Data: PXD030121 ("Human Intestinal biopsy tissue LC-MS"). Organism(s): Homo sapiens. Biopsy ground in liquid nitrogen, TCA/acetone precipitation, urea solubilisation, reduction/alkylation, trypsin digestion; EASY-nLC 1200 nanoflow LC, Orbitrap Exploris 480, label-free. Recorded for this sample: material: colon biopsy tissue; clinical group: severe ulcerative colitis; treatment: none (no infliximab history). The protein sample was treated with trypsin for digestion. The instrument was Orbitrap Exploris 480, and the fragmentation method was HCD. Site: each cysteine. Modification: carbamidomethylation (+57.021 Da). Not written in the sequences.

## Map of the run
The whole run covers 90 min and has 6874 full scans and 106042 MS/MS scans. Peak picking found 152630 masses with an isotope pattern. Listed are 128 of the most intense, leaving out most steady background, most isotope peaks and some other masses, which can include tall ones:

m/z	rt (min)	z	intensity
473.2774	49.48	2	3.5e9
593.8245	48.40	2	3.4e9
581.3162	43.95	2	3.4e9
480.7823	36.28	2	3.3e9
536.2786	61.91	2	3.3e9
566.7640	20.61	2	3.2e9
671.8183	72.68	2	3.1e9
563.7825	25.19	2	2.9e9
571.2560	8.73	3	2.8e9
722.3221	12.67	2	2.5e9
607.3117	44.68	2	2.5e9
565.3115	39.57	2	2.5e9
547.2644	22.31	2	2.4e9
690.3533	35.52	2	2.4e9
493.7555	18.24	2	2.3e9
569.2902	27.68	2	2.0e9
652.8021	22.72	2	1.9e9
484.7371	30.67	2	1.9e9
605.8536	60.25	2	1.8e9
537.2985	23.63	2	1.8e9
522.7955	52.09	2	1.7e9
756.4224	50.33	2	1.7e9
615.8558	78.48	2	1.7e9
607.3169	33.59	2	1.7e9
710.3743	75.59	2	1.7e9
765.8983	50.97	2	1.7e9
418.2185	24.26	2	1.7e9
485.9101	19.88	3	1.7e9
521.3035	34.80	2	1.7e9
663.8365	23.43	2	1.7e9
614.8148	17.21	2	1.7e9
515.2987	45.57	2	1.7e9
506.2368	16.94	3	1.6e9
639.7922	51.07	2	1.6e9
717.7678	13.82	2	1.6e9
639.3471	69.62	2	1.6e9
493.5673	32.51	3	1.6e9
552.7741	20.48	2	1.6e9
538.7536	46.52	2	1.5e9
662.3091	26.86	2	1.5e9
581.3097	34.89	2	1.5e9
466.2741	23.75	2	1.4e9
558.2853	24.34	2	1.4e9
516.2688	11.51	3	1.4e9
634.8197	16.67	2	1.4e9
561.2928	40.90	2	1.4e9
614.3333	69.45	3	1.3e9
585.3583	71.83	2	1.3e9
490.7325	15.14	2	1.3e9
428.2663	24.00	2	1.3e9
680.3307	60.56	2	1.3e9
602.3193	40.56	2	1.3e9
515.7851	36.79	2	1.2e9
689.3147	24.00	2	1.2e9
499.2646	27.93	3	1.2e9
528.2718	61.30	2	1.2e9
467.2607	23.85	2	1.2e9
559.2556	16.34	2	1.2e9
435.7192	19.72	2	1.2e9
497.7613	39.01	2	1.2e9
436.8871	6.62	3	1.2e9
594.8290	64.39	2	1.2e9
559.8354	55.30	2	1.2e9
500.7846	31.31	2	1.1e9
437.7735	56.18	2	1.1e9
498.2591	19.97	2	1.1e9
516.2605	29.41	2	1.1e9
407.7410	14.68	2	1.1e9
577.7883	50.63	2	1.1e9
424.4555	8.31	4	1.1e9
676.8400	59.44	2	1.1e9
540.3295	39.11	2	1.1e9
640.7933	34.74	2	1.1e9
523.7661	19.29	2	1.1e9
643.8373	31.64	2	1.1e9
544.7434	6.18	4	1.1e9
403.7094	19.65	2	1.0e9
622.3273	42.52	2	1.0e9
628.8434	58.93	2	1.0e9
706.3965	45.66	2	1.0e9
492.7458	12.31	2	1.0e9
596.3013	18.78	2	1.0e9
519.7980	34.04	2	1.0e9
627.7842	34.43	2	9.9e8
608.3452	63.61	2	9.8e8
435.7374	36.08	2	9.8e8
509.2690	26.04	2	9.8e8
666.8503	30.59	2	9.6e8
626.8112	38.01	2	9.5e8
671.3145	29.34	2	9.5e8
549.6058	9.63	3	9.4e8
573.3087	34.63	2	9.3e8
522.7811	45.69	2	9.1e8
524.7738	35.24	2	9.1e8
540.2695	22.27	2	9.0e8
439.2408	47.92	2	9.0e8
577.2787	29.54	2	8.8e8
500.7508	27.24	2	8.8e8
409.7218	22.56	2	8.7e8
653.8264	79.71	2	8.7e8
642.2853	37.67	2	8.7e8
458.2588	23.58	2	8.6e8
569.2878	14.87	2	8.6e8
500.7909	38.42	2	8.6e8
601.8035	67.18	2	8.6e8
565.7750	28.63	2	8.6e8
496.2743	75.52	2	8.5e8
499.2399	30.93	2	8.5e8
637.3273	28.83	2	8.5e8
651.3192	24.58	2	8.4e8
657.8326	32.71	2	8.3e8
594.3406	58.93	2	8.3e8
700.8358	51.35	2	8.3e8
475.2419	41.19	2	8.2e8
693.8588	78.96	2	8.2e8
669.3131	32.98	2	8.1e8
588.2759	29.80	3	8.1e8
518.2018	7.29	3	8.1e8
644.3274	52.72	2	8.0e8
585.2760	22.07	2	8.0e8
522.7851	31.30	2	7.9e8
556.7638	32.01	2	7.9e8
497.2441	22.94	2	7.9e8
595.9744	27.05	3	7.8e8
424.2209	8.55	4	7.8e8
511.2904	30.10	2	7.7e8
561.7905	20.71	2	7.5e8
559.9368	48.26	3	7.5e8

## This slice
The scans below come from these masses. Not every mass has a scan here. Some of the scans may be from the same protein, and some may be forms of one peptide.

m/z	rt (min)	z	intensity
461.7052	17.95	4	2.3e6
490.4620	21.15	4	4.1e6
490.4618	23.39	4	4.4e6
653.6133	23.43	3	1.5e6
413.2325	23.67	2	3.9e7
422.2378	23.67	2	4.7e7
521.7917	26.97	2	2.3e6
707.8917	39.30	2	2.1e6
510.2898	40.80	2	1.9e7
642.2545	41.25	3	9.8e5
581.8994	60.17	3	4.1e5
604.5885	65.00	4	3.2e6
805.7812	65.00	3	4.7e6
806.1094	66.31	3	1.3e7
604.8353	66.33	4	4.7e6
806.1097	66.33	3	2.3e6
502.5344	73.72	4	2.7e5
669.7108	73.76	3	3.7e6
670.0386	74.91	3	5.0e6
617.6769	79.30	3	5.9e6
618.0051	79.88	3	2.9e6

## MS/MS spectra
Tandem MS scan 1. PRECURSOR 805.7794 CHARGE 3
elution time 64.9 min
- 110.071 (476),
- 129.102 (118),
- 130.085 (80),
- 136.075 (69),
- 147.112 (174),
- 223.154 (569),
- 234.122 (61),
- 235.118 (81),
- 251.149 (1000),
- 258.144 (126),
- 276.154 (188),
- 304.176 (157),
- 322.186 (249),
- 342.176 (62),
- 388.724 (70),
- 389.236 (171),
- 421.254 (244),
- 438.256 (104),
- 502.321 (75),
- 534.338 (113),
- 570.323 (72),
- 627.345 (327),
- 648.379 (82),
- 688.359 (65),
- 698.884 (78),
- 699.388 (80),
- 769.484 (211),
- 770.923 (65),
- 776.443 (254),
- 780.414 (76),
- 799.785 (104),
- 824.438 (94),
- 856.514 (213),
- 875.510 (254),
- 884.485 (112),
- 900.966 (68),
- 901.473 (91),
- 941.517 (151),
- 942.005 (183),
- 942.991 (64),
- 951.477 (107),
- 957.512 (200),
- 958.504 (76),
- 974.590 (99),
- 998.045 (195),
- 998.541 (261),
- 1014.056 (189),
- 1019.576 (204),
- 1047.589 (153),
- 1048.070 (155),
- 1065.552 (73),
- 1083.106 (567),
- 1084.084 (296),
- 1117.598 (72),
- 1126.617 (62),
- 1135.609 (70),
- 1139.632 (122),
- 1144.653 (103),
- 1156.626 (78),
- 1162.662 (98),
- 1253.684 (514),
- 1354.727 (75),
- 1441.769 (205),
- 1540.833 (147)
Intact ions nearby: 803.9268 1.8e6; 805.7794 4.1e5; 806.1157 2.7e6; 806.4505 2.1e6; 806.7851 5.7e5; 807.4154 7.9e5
ID: HLAVLNGAVVSTPHYSPGLLIEK 0.99
Source protein: Mucin-2 (MUC2, Q02817)
Peak annotations:
147.112: y1
276.154: y2
389.236: y3
502.321: y4
769.484: y7
856.514: y8
1019.576: y9
1156.626: y10
1253.684: y11
627.345: y11++
1354.727: y12
1441.769: y13
1540.833: y14
770.923: y14++
884.485: y17++
941.517: y18++
998.045: y19++
1047.589: y20++
1083.106: y21++
1139.632: y22++
251.149: b2
322.186: b3
421.254: b4
534.338: b5
648.379: b6
776.443: b8
388.724: b8++
875.510: b9
438.256: b9++
974.590: b10
1162.662: b12
698.884: b14++
780.414: b15++
900.966: b18++
957.512: b19++
1014.056: b20++
129.102: y1-H2O
130.085: y1-NH3
258.144: y2-H2O
304.176: b3-H2O
1144.653: b12-H2O
1126.617: b22-NH3++
223.154: a2
799.785: prec-H2O+++
235.118: internal PH
342.176: internal NGAV
110.071: imm H
136.075: imm Y
699.388: b14++ isotope
901.473: b18++ isotope
998.541: y19++ isotope

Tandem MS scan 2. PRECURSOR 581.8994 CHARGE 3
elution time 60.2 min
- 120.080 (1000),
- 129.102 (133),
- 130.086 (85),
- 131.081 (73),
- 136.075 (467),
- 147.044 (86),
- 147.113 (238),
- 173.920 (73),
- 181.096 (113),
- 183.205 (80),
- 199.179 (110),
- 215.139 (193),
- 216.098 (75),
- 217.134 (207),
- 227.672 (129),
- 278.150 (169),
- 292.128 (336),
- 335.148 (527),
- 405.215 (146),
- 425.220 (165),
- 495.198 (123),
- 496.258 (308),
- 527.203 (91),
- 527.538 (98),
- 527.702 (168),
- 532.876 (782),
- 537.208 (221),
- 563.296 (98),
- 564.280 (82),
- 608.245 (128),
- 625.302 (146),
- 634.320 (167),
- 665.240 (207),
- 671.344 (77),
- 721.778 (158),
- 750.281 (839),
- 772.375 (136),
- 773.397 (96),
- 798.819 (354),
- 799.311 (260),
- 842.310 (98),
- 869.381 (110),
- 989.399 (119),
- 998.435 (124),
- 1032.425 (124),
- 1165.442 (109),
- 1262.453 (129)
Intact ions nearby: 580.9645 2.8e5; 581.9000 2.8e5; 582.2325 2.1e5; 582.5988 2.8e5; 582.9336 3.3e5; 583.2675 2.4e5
ID: FPGLCDYNFASDCR + a sodium ion in place of a proton (+21.982 Da) (site open) 0.90
Source protein: Mucin-2 (MUC2, Q02817)
Peak annotations:
335.148: y2
537.208: y4
608.245: y5
1032.425: y8
665.240: y10++
721.778: y11++
750.281: y12++
798.819: y13++
532.876: y13+++
989.399: b8
217.134: a2
120.080: imm F
136.075: imm Y

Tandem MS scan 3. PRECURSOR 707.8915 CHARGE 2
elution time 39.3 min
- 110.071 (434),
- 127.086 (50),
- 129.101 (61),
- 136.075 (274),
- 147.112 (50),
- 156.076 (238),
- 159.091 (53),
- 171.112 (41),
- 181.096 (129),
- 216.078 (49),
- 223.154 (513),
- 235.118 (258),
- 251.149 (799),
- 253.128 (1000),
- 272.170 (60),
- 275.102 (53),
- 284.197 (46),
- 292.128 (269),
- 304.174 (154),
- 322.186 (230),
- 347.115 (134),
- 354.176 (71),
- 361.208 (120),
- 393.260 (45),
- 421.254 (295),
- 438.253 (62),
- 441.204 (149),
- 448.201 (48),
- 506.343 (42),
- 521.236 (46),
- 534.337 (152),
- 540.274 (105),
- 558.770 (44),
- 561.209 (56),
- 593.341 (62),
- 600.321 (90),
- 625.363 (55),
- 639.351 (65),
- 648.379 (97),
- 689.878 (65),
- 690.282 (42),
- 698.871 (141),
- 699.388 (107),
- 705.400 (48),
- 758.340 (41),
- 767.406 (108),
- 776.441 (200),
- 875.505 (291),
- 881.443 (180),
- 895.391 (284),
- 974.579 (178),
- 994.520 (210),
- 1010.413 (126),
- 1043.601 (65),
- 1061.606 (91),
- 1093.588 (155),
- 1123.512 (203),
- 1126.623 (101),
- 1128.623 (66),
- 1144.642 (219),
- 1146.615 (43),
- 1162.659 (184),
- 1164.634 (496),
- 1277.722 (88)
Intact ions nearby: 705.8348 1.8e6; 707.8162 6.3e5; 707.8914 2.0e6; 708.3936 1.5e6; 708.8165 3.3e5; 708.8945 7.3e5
Against scan 1, the neutral mass is about 1000.55 Da lighter. The peaks in common include that scan's b4, b5, b6, b8, b9, b9++, b10 and b12. Moved by the same mass: that scan's y10 to 156.076 (y1 here), y11 to 253.128 (y2 here), y12 to 354.176 (y3 here), y14 to 540.274 (y5 here).
ID: HLAVLNGAVVSTPH 0.99
Source protein: Mucin-2 (MUC2, Q02817)
Peak annotations:
156.076: y1
253.128: y2
354.176: y3
441.204: y4
540.274: y5
767.406: y8
881.443: y9
994.520: y10
1093.588: y11
1164.634: y12
1277.722: y13
251.149: b2
322.186: b3
421.254: b4
534.337: b5
648.379: b6
705.400: b7
776.441: b8
875.505: b9
438.253: b9++
974.579: b10
1061.606: b11
1162.659: b12
235.118: y2-H2O
1146.615: y12-H2O
304.174: b3-H2O
1043.601: b11-H2O
1144.642: b12-H2O
223.154: a2
393.260: a4
506.343: a5
171.112: internal AV
284.197: internal LAV
110.071: imm H

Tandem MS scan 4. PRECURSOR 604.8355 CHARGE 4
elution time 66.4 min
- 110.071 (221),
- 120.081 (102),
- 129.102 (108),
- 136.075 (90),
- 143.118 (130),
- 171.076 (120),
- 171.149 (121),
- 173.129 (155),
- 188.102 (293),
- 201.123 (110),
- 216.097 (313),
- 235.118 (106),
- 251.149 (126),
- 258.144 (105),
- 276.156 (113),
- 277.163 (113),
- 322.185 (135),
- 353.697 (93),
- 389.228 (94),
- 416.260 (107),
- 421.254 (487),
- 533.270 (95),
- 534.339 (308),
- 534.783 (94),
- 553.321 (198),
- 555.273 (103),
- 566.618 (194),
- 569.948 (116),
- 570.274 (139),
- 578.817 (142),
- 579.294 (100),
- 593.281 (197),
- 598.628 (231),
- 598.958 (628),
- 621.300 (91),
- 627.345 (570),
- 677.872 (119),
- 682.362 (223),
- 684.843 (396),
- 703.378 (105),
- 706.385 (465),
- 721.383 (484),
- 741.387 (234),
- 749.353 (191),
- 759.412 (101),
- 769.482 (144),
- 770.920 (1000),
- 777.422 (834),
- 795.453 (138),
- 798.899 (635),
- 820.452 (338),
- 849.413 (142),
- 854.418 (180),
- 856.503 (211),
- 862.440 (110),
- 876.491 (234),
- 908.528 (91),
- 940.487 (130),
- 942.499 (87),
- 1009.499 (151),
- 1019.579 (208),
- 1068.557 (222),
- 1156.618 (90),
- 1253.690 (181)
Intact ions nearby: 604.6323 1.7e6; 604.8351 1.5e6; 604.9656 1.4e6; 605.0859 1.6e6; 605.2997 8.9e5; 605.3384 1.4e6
Compared with scan 1, this peptide measures about 1.00 Da heavier. Recurring here: that scan's y2, y7, y8, y9, y10, y11, y11++ and y14++. Moved by the same mass: scan 1's b8 to 777.422, b9 to 876.491.
ID: HLAVLN[Deamidated]GAVVSTPHYSPGLLIEK 0.95
Source protein: Mucin-2 (MUC2, Q02817)
Peak annotations:
276.156: y2
769.482: y7
856.503: y8
1019.579: y9
1156.618: y10
578.817: y10++
1253.690: y11
627.345: y11++
677.872: y12++
721.383: y13++
770.920: y14++
820.452: y15++
251.149: b2
322.185: b3
421.254: b4
534.339: b5
706.385: b7
353.697: b7++
777.422: b8
876.491: b9
129.102: y1-H2O
258.144: y2-H2O
759.412: b8-H2O
235.118: internal PH
110.071: imm H
136.075: imm Y

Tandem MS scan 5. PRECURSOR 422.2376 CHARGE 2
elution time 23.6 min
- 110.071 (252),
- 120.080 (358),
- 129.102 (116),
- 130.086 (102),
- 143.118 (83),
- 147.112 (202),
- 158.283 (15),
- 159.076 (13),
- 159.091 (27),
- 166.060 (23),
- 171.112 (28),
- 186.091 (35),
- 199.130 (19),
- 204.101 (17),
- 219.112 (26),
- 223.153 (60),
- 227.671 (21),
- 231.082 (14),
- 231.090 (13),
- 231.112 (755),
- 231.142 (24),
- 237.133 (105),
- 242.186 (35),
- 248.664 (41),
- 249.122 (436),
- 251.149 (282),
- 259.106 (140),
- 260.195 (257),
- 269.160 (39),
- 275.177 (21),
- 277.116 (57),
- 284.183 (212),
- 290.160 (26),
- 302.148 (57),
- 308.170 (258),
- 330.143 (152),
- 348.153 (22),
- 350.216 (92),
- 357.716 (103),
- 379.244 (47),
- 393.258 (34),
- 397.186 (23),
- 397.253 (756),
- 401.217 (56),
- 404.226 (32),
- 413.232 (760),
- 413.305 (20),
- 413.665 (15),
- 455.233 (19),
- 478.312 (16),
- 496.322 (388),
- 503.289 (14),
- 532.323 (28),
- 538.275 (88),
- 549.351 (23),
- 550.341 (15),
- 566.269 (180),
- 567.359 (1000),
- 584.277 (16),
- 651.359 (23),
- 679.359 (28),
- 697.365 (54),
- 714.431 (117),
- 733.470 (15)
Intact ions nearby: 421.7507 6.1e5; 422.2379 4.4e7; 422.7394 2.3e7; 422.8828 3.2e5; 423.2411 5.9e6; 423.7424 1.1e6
ID: EFAVHLK 0.99
Source protein: Mucin-2 (MUC2, Q02817)
Peak annotations:
147.112: y1
260.195: y2
397.253: y3
496.322: y4
248.664: y4++
567.359: y5
284.183: y5++
714.431: y6
357.716: y6++
277.116: b2
348.153: b3
584.277: b5
697.365: b6
129.102: y1-H2O
130.086: y1-NH3
242.186: y2-H2O
379.244: y3-H2O
478.312: y4-H2O
259.106: b2-H2O
330.143: b3-H2O
566.269: b5-H2O
249.122: a2
413.232: prec-H2O++
143.118: internal AV-CO
171.112: internal AV
219.112: internal FA
223.153: internal HL-CO
237.133: internal VH
251.149: internal HL
308.170: internal AVH
350.216: internal VHL
110.071: imm H
120.080: imm F

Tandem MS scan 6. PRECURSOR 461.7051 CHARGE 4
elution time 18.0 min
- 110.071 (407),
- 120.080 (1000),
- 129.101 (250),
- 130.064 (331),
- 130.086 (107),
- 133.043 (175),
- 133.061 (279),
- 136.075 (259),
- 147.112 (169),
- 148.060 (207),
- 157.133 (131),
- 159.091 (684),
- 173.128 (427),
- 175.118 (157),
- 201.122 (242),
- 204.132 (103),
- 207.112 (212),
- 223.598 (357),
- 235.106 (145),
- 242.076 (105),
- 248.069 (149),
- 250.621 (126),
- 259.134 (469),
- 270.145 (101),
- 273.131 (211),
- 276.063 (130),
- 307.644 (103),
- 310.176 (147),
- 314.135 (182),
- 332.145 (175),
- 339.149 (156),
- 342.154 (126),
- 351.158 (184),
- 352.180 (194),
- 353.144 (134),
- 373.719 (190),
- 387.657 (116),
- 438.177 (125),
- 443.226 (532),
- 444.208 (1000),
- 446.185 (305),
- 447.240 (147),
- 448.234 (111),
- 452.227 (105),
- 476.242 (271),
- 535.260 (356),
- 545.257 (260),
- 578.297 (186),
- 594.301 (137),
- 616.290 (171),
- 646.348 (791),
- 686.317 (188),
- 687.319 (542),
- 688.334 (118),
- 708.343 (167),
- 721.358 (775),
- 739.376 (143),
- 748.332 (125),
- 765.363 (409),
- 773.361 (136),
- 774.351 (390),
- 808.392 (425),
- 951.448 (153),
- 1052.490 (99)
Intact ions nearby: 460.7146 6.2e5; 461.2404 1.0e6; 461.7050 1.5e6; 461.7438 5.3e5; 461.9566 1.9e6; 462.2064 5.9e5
ID: HGHNVCSTWGNFHYK 0.99
Source protein: Mucin-2 (MUC2, Q02817)
Peak annotations:
147.112: y1
310.176: y2
594.301: y4
708.343: y5
765.363: y6
951.448: y7
1052.490: y8
332.145: b3
446.185: b4
223.598: b4++
545.257: b5
273.131: b5++
353.144: b6++
129.101: y1-H2O
130.086: y1-NH3
748.332: y6-NH3
314.135: b3-H2O
387.657: b7-H2O++
438.177: b8-H2O++
110.071: imm H
120.080: imm F
133.043: imm C(cam)
136.075: imm Y
159.091: imm W

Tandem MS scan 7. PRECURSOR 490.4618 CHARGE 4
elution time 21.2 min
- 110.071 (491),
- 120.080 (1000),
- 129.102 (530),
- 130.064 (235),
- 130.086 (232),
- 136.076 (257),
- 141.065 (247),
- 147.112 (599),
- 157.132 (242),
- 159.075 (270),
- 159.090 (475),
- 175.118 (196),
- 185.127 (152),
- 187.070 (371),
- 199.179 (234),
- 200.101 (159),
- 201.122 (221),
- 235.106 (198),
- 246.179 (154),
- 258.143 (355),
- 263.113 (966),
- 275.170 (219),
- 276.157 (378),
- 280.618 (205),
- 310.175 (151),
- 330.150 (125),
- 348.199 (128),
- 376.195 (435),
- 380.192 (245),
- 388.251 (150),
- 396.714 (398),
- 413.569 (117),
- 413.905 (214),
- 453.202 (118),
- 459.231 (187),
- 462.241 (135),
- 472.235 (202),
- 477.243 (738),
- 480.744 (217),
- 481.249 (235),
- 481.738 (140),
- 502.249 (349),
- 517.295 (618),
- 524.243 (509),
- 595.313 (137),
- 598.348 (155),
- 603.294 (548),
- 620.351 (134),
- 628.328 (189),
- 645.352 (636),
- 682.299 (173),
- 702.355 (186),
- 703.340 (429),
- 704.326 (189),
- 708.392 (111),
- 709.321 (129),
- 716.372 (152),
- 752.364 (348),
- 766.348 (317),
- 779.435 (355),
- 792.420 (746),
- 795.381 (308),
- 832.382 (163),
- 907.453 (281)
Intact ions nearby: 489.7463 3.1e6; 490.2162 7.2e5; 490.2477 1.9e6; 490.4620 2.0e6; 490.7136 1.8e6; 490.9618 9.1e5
Compared with scan 6, the neutral mass is about 115.03 Da heavier. The peaks in common include that scan's y1 and y2. Moved by the same mass: scan 6's y4 to 709.321 (y5 here).
ID: NHGHNVCSTWGN[Deamidated]FHYK 0.80
Source protein: Mucin-2 (MUC2, Q02817), if the peptide is right
Peak annotations:
147.112: y1
310.175: y2
709.321: y5
766.348: y6
280.618: b5++
330.150: b6++
129.102: y1-H2O
130.086: y1-NH3
110.071: imm H
120.080: imm F
136.076: imm Y
159.090: imm W

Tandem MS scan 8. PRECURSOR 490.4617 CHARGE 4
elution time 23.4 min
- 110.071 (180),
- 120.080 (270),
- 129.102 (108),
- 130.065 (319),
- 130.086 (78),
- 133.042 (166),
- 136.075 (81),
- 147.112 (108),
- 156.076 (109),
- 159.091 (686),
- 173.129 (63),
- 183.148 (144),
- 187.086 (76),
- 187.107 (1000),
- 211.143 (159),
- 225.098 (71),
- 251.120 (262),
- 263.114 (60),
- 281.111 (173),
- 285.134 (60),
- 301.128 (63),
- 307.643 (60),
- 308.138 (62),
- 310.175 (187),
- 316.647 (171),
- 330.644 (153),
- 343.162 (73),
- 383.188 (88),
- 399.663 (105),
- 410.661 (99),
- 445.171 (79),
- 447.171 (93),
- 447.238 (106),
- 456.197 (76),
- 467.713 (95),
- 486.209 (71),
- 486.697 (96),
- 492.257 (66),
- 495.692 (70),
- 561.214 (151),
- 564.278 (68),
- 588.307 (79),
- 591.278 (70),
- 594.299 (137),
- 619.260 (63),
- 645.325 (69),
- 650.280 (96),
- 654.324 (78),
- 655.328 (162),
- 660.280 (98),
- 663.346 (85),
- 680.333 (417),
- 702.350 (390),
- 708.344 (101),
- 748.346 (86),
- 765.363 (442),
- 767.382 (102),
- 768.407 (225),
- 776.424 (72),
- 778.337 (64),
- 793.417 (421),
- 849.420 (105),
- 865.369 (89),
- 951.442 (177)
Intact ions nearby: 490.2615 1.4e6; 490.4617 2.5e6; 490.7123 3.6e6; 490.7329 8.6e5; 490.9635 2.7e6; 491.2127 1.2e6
Compared with scan 6, this peptide measures about 115.03 Da heavier. Shared peaks include that scan's y1, y2, y4, y5, y6 and y7. Moved by the same mass, divided by the ion's charge: scan 6's b3 to 447.171 (b4 here), b4 to 561.214 (b5 here), b4++ to 281.111 (b5++ here), b5 to 660.280 (b6 here), b5++ to 330.644 (b6++ here).
ID: N[Deamidated]HGHNVCSTWGNFHYK 0.90; or NHGHN[Deamidated]VCSTWGNFHYK 0.05
Source protein: Mucin-2 (MUC2, Q02817)
Peak annotations for the first candidate:
147.112: y1
310.175: y2
594.299: y4
708.344: y5
765.363: y6
383.188: y6++
951.442: y7
650.280: y10++
447.171: b4
561.214: b5
281.111: b5++
660.280: b6
330.644: b6++
410.661: b7++
129.102: y1-H2O
130.086: y1-NH3
467.713: y7-NH3++
445.171: b8-H2O++
495.692: b9-H2O++
225.098: a2
486.209: prec-NH3++++
285.134: internal FH
301.128: internal HY
456.197: internal GNFH
110.071: imm H
120.080: imm F
133.042: imm C(cam)
136.075: imm Y
159.091: imm W

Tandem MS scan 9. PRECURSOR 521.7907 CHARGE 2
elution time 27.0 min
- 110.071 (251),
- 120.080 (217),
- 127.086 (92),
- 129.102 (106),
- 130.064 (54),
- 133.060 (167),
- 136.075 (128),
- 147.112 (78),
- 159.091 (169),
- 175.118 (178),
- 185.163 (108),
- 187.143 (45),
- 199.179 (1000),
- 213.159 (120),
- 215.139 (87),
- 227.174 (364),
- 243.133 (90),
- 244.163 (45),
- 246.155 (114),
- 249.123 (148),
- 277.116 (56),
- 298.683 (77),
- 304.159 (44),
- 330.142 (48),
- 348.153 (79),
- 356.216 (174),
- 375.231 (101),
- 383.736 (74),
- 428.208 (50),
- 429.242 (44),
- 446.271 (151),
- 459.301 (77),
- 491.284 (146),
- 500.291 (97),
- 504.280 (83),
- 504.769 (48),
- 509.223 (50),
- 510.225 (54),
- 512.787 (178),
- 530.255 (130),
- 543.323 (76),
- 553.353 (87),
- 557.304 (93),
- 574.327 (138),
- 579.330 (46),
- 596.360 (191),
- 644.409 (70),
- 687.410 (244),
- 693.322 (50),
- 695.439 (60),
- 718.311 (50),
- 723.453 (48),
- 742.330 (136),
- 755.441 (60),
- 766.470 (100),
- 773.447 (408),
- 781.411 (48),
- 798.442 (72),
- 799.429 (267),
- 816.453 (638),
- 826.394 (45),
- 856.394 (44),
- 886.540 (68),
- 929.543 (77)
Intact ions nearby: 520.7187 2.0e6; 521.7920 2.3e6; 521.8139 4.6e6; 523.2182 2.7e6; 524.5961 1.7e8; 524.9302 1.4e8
Against scan 5, this peptide measures about 199.11 Da heavier. Shared peaks include that scan's b2 and b3. Moved by the same mass, divided by the ion's charge: scan 5's y2 to 459.301 (y3 here), y3 to 596.360 (y4 here), y5 to 766.470 (y6 here), y5++ to 383.736 (y6++ here).
ID: EFAVHLK[Carbamyl]R 0.65
Source protein: Mucin-2 (MUC2, Q02817), if the peptide is right
Peak annotations:
175.118: y1
459.301: y3
596.360: y4
298.683: y4++
766.470: y6
383.736: y6++
277.116: b2
348.153: b3
579.330: y4-NH3
330.142: b3-H2O
249.123: a2
512.787: prec-H2O++
110.071: imm H
120.080: imm F

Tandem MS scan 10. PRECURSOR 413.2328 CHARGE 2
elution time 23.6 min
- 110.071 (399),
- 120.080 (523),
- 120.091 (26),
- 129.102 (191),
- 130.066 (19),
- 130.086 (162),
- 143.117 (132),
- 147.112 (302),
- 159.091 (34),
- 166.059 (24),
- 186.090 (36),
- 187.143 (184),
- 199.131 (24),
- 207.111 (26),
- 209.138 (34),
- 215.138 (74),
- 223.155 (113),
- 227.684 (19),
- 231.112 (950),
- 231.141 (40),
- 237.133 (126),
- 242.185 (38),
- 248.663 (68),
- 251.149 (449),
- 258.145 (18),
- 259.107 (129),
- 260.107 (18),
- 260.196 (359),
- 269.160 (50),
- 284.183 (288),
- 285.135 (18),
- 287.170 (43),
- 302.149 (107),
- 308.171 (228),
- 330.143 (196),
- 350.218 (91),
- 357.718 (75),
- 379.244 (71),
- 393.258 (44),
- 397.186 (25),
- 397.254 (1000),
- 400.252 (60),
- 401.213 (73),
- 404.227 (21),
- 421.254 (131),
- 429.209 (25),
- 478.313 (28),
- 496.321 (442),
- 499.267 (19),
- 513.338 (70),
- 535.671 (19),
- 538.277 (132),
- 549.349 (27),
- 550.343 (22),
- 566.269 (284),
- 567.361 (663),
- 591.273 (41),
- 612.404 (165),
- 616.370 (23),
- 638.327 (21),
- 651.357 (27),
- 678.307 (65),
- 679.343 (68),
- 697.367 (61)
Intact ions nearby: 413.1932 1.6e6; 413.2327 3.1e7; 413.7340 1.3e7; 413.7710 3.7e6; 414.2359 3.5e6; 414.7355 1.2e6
Compared with scan 5, this peptide measures about 18.01 Da lighter. Shared peaks include scan 5's y1, y2, y3, y4, y4++, y5, y5++ and y6++. Shifted by that mass: that scan's b2 to 259.107, b3 to 330.143, b5 to 566.269.
ID: [Glu->pyro-Glu]-EFAVHLK 0.90
Source protein: Mucin-2 (MUC2, Q02817)
Peak annotations:
147.112: y1
260.196: y2
397.254: y3
496.321: y4
248.663: y4++
567.361: y5
284.183: y5++
357.718: y6++
259.107: b2
330.143: b3
429.209: b4
566.269: b5
129.102: y1-H2O
130.086: y1-NH3
242.185: y2-H2O
379.244: y3-H2O
478.313: y4-H2O
231.112: a2
302.149: a3
401.213: a4
538.277: a5
404.227: prec-H2O++
209.138: internal VH-CO
223.155: internal HL-CO
237.133: internal VH
251.149: internal HL
308.171: internal AVH
350.218: internal VHL
421.254: internal AVHL
110.071: imm H
120.080: imm F

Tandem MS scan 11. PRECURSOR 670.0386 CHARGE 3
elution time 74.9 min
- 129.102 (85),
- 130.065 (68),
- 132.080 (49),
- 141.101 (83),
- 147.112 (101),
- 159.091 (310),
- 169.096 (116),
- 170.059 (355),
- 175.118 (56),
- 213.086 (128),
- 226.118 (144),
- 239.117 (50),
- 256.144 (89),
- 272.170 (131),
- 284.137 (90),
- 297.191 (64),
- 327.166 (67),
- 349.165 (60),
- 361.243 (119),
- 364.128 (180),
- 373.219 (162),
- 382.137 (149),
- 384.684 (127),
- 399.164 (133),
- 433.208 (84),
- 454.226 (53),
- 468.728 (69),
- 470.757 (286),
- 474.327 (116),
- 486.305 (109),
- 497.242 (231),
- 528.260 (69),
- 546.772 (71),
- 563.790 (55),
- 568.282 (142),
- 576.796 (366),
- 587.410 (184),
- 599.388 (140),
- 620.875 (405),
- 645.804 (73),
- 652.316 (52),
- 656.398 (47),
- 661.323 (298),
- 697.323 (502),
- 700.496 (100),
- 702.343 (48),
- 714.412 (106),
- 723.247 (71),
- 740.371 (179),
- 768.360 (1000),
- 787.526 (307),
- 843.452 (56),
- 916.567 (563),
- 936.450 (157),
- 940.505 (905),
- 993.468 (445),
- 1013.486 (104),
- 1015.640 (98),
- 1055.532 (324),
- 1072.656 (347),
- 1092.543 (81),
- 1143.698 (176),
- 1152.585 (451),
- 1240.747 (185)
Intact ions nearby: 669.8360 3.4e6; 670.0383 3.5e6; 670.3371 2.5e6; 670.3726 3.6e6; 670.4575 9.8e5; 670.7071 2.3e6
ID: RGPGQ[Deamidated]AEAPAGVESILLTIK 0.95
Source protein: Mucin-2 (MUC2, Q02817)
Peak annotations:
147.112: y1
361.243: y3
474.327: y4
587.410: y5
700.496: y6
787.526: y7
916.567: y8
1015.640: y9
1072.656: y10
1143.698: y11
1240.747: y12
620.875: y12++
656.398: y13++
497.242: b5
568.282: b6
697.323: b7
349.165: b7++
768.360: b8
384.684: b8++
433.208: b9++
936.450: b10
468.728: b10++
993.468: b11
1092.543: b12
546.772: b12++
129.102: y1-H2O
645.804: b14-H2O++
702.343: b15-H2O++
141.101: internal AP-CO
169.096: internal AP
226.118: internal PAG
454.226: internal PAGVE

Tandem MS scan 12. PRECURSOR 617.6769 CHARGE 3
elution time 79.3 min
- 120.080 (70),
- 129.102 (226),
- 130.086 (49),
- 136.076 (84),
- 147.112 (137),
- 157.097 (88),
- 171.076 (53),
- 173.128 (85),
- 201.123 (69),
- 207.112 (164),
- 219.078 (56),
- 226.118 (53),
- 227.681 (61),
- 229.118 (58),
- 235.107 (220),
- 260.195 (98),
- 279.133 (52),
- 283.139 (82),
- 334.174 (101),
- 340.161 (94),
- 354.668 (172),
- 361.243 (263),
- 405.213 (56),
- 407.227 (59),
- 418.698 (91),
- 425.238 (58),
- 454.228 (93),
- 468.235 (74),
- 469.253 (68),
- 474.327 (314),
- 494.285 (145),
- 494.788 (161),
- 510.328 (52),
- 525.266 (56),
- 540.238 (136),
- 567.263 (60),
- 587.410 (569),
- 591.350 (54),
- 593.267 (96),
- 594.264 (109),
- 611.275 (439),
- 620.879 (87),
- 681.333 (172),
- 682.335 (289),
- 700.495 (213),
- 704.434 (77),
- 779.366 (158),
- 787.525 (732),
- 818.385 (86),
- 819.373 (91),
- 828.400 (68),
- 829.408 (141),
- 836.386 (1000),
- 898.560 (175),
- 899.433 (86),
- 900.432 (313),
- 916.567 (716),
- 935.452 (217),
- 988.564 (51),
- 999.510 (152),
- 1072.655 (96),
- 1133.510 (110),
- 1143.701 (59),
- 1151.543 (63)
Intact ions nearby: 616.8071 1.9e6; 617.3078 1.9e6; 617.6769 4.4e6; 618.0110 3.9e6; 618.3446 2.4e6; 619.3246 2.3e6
Relative to scan 11, the neutral mass is about 157.09 Da lighter. Shared peaks include that scan's y4, y5, y6, y7, y8, y10, y11 and y12++. Shifted by that mass: that scan's b5 to 340.161 (b4 here), b7 to 540.238 (b6 here), b8 to 611.275 (b7 here), b10 to 779.366 (b9 here), b11 to 836.386 (b10 here).
ID: GPGQAEAPAGVESILLTIK 0.95
Source protein: Mucin-2 (MUC2, Q02817)
Peak annotations:
147.112: y1
260.195: y2
361.243: y3
474.327: y4
587.410: y5
700.495: y6
787.525: y7
916.567: y8
1072.655: y10
1143.701: y11
620.879: y12++
340.161: b4
540.238: b6
611.275: b7
779.366: b9
836.386: b10
935.452: b11
129.102: y1-H2O
130.086: y1-NH3
898.560: y8-H2O
593.267: b7-H2O
1133.510: b13-H2O
157.097: internal GV
173.128: internal SI-CO
201.123: internal SI
226.118: internal PAG
229.118: internal VE
283.139: internal PGQ
454.228: internal PAGVE
Looks chimeric with: AYVAFPDFFR, 2+, precursor 616.81. Ions: b2 235.107, b3 334.174, b4 405.213, y3 469.253, y5 681.333, y6 828.400, y7 899.433

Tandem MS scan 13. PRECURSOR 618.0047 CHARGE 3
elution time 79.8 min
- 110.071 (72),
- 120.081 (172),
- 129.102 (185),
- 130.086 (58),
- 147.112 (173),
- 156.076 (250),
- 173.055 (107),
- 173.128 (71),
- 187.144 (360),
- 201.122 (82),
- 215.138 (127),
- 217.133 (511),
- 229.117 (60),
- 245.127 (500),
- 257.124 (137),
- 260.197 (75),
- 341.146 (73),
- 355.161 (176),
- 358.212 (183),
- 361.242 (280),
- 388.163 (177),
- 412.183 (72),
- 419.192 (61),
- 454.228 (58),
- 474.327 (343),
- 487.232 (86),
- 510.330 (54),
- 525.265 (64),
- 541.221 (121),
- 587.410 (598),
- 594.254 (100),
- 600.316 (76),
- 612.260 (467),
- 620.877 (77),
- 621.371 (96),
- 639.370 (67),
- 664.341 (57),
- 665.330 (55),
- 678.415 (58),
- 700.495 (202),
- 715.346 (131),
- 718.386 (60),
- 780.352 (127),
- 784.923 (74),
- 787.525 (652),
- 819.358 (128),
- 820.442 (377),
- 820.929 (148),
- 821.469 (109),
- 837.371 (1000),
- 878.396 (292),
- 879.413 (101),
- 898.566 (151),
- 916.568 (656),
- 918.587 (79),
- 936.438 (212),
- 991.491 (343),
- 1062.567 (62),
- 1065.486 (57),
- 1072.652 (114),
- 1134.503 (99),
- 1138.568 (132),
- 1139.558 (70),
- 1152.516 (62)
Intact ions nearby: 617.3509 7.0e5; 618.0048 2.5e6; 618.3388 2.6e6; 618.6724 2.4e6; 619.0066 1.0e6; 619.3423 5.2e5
Against scan 12, this peptide measures about 0.98 Da heavier. Shared peaks include that scan's y3, y4, y5, y6, y7, y8, y10 and y12++. Moved by the same mass: that scan's b4 to 341.146, b6 to 541.221, b7 to 612.260, b9 to 780.352, b10 to 837.371.
ID: GPGQ[Deamidated]AEAPAGVESILLTIK 0.90
Source protein: Mucin-2 (MUC2, Q02817)
Peak annotations:
147.112: y1
260.197: y2
361.242: y3
474.327: y4
587.410: y5
700.495: y6
787.525: y7
916.568: y8
1072.652: y10
620.877: y12++
341.146: b4
412.183: b5
541.221: b6
612.260: b7
780.352: b9
837.371: b10
936.438: b11
1065.486: b12
1152.516: b13
129.102: y1-H2O
130.086: y1-NH3
898.566: y8-H2O
594.254: b7-H2O
819.358: b10-H2O
1134.503: b13-H2O
173.128: internal SI-CO
187.144: internal LT-CO
201.122: internal SI
215.138: internal LT
229.117: internal VE
355.161: internal PGQ[Deamidated]A
454.228: internal PAGVE

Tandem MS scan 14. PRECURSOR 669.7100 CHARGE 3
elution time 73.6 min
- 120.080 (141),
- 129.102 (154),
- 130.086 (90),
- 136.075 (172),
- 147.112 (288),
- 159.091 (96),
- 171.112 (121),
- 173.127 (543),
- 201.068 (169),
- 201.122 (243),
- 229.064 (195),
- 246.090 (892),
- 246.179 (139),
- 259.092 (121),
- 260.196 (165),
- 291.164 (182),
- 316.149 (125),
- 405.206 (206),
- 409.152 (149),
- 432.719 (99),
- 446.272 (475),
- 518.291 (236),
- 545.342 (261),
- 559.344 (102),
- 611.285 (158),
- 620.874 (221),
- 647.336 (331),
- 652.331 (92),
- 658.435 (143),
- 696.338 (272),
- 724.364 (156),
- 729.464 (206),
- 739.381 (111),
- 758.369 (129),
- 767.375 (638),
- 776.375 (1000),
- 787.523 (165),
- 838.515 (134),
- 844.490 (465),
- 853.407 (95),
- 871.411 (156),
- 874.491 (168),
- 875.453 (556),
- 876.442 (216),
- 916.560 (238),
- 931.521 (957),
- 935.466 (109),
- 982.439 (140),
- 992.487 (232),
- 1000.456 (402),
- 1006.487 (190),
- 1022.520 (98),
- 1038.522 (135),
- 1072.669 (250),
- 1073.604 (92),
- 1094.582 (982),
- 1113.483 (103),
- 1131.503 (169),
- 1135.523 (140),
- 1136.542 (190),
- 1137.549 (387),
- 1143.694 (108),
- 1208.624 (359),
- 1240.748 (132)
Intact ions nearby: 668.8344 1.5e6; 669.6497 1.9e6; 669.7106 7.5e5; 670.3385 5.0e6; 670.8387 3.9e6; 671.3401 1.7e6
Relative to scan 11, the neutral mass is about 0.99 Da lighter. The peaks in common include that scan's y1, y7, y8, y11, y12 and y12++. Moved by the same mass, divided by the ion's charge: scan 11's b7 to 696.338, b8 to 767.375, b9++ to 432.719, b10 to 935.466, b11 to 992.487.
ID: RGPGQAEAPAGVESILLTIK 0.90
Source protein: Mucin-2 (MUC2, Q02817)
Peak annotations:
147.112: y1
260.196: y2
787.523: y7
916.560: y8
1143.694: y11
1240.748: y12
620.874: y12++
696.338: b7
767.375: b8
432.719: b9++
935.466: b10
992.487: b11
129.102: y1-H2O
130.086: y1-NH3
739.381: a8
Looks chimeric with: VAGTGEGGLEEMVEELNSGK, 3+, precursor 669.32. Ions: b2 171.112, y3 291.164, y4 405.206, y5 518.291, y6 647.336, y7 776.375, b10 871.411, b11 1000.456, y9 1006.487, y10 1135.523

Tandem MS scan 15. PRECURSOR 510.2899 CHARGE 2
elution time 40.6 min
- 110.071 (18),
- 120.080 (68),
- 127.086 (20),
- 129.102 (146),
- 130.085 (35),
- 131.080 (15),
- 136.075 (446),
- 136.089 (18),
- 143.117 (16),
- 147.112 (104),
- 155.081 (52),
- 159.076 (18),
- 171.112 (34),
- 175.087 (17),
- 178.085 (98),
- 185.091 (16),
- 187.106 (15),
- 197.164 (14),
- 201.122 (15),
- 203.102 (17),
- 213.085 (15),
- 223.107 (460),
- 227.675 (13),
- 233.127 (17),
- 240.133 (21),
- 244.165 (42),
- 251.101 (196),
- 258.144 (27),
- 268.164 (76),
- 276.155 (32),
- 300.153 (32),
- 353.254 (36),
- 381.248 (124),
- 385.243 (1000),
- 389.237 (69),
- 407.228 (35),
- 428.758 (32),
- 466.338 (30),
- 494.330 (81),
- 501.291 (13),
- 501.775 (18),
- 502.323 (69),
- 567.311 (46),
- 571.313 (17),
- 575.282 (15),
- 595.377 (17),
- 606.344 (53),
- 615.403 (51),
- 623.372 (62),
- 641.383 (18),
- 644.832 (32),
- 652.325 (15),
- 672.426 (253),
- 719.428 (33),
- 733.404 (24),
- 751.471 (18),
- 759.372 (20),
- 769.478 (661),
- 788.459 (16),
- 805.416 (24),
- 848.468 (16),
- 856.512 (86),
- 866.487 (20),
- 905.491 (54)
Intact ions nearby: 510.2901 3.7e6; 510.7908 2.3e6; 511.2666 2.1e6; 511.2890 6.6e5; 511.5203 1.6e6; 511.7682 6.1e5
Relative to scan 1, the neutral mass is about 1395.75 Da lighter. The peaks in common include scan 1's y1, y2, y3, y4, y7 and y8.
ID: YSPGLLIEK 0.99
Source protein: Mucin-2 (MUC2, Q02817)
Peak annotations:
147.112: y1
276.155: y2
389.237: y3
502.323: y4
615.403: y5
672.426: y6
769.478: y7
385.243: y7++
856.512: y8
428.758: y8++
251.101: b2
129.102: y1-H2O
130.085: y1-NH3
258.144: y2-H2O
751.471: y7-H2O
223.107: a2
501.775: prec-NH3++
127.086: internal PG-CO
143.117: internal GL-CO
155.081: internal PG
171.112: internal GL
185.091: internal SP
268.164: internal PGL
381.248: internal PGLL
494.330: internal PGLLI
623.372: internal PGLLIE
136.075: imm Y

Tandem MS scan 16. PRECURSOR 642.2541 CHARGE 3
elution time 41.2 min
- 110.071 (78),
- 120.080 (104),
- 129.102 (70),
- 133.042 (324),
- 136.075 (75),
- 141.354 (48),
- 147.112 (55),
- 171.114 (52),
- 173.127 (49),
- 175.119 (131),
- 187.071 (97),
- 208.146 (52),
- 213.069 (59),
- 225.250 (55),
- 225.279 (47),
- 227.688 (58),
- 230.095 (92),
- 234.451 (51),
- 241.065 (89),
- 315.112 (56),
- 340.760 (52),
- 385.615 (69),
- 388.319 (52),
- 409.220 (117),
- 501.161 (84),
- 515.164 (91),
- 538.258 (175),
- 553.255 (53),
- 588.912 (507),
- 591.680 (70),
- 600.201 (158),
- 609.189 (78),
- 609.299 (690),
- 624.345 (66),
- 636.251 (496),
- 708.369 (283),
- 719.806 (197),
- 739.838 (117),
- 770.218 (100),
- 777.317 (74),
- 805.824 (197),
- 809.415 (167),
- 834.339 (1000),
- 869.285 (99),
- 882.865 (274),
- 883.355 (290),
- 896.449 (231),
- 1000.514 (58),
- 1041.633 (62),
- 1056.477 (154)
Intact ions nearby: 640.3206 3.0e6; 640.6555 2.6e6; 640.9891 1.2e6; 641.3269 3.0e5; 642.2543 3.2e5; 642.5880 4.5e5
ID: CPGGDTCVCSTVAEFSR and a sodium ion in place of a proton (+21.982 Da), position not fixed by the fragments 0.90
Source protein: Mucin-2 (MUC2, Q02817)
Peak annotations:
175.119: y1
409.220: y3
538.258: y4
609.299: y5
708.369: y6
809.415: y7
896.449: y8
1056.477: y9
777.317: y13++
805.824: y14++
834.339: y15++
882.865: y16++
588.912: y16+++
315.112: b3
770.218: b7
869.285: b8
133.042: a1
230.095: a2
636.251: prec-H2O+++
171.114: internal VA
120.080: imm F

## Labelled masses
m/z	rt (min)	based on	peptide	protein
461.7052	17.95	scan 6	HGHNVCSTWGNFHYK	MUC2
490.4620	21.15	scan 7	NHGHNVCSTWGN[Deamidated]FHYK (uncertain)	MUC2, if the peptide is right
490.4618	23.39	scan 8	N[Deamidated]HGHNVCSTWGNFHYK (site uncertain)	MUC2
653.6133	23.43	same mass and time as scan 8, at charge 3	N[Deamidated]HGHNVCSTWGNFHYK (site uncertain)	MUC2
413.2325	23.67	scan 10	[Glu->pyro-Glu]-EFAVHLK	MUC2
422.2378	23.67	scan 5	EFAVHLK	MUC2
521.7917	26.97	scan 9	EFAVHLK[Carbamyl]R (uncertain)	MUC2, if the peptide is right
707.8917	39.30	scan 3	HLAVLNGAVVSTPH	MUC2
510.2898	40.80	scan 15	YSPGLLIEK	MUC2
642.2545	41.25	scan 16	CPGGDTCVCSTVAEFSR plus a sodium ion in place of a proton (+21.982 Da), site not determined	MUC2
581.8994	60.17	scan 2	FPGLCDYNFASDCR with a sodium ion in place of a proton (+21.982 Da); the site is not settled	MUC2
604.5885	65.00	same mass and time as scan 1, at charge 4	HLAVLNGAVVSTPHYSPGLLIEK	MUC2
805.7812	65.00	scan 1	HLAVLNGAVVSTPHYSPGLLIEK	MUC2
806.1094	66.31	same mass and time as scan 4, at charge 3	HLAVLN[Deamidated]GAVVSTPHYSPGLLIEK	MUC2
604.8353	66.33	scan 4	HLAVLN[Deamidated]GAVVSTPHYSPGLLIEK	MUC2
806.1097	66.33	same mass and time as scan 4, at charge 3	HLAVLN[Deamidated]GAVVSTPHYSPGLLIEK	MUC2
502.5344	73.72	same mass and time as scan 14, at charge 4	RGPGQAEAPAGVESILLTIK	MUC2
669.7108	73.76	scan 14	RGPGQAEAPAGVESILLTIK	MUC2
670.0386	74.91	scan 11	RGPGQ[Deamidated]AEAPAGVESILLTIK	MUC2
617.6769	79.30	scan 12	GPGQAEAPAGVESILLTIK	MUC2
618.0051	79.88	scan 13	GPGQ[Deamidated]AEAPAGVESILLTIK	MUC2

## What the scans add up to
- Scans 1, 2, 3, 4, 5, 6, 8, 10, 11, 12, 13, 14, 15 and 16: 10 peptides of Mucin-2 (MUC2, Q02817). These scans cover residues 31-46, 55-68, 73-99, 108-130 and 257-273 of its 5289 residues. Scans 7 and 9 may belong here too.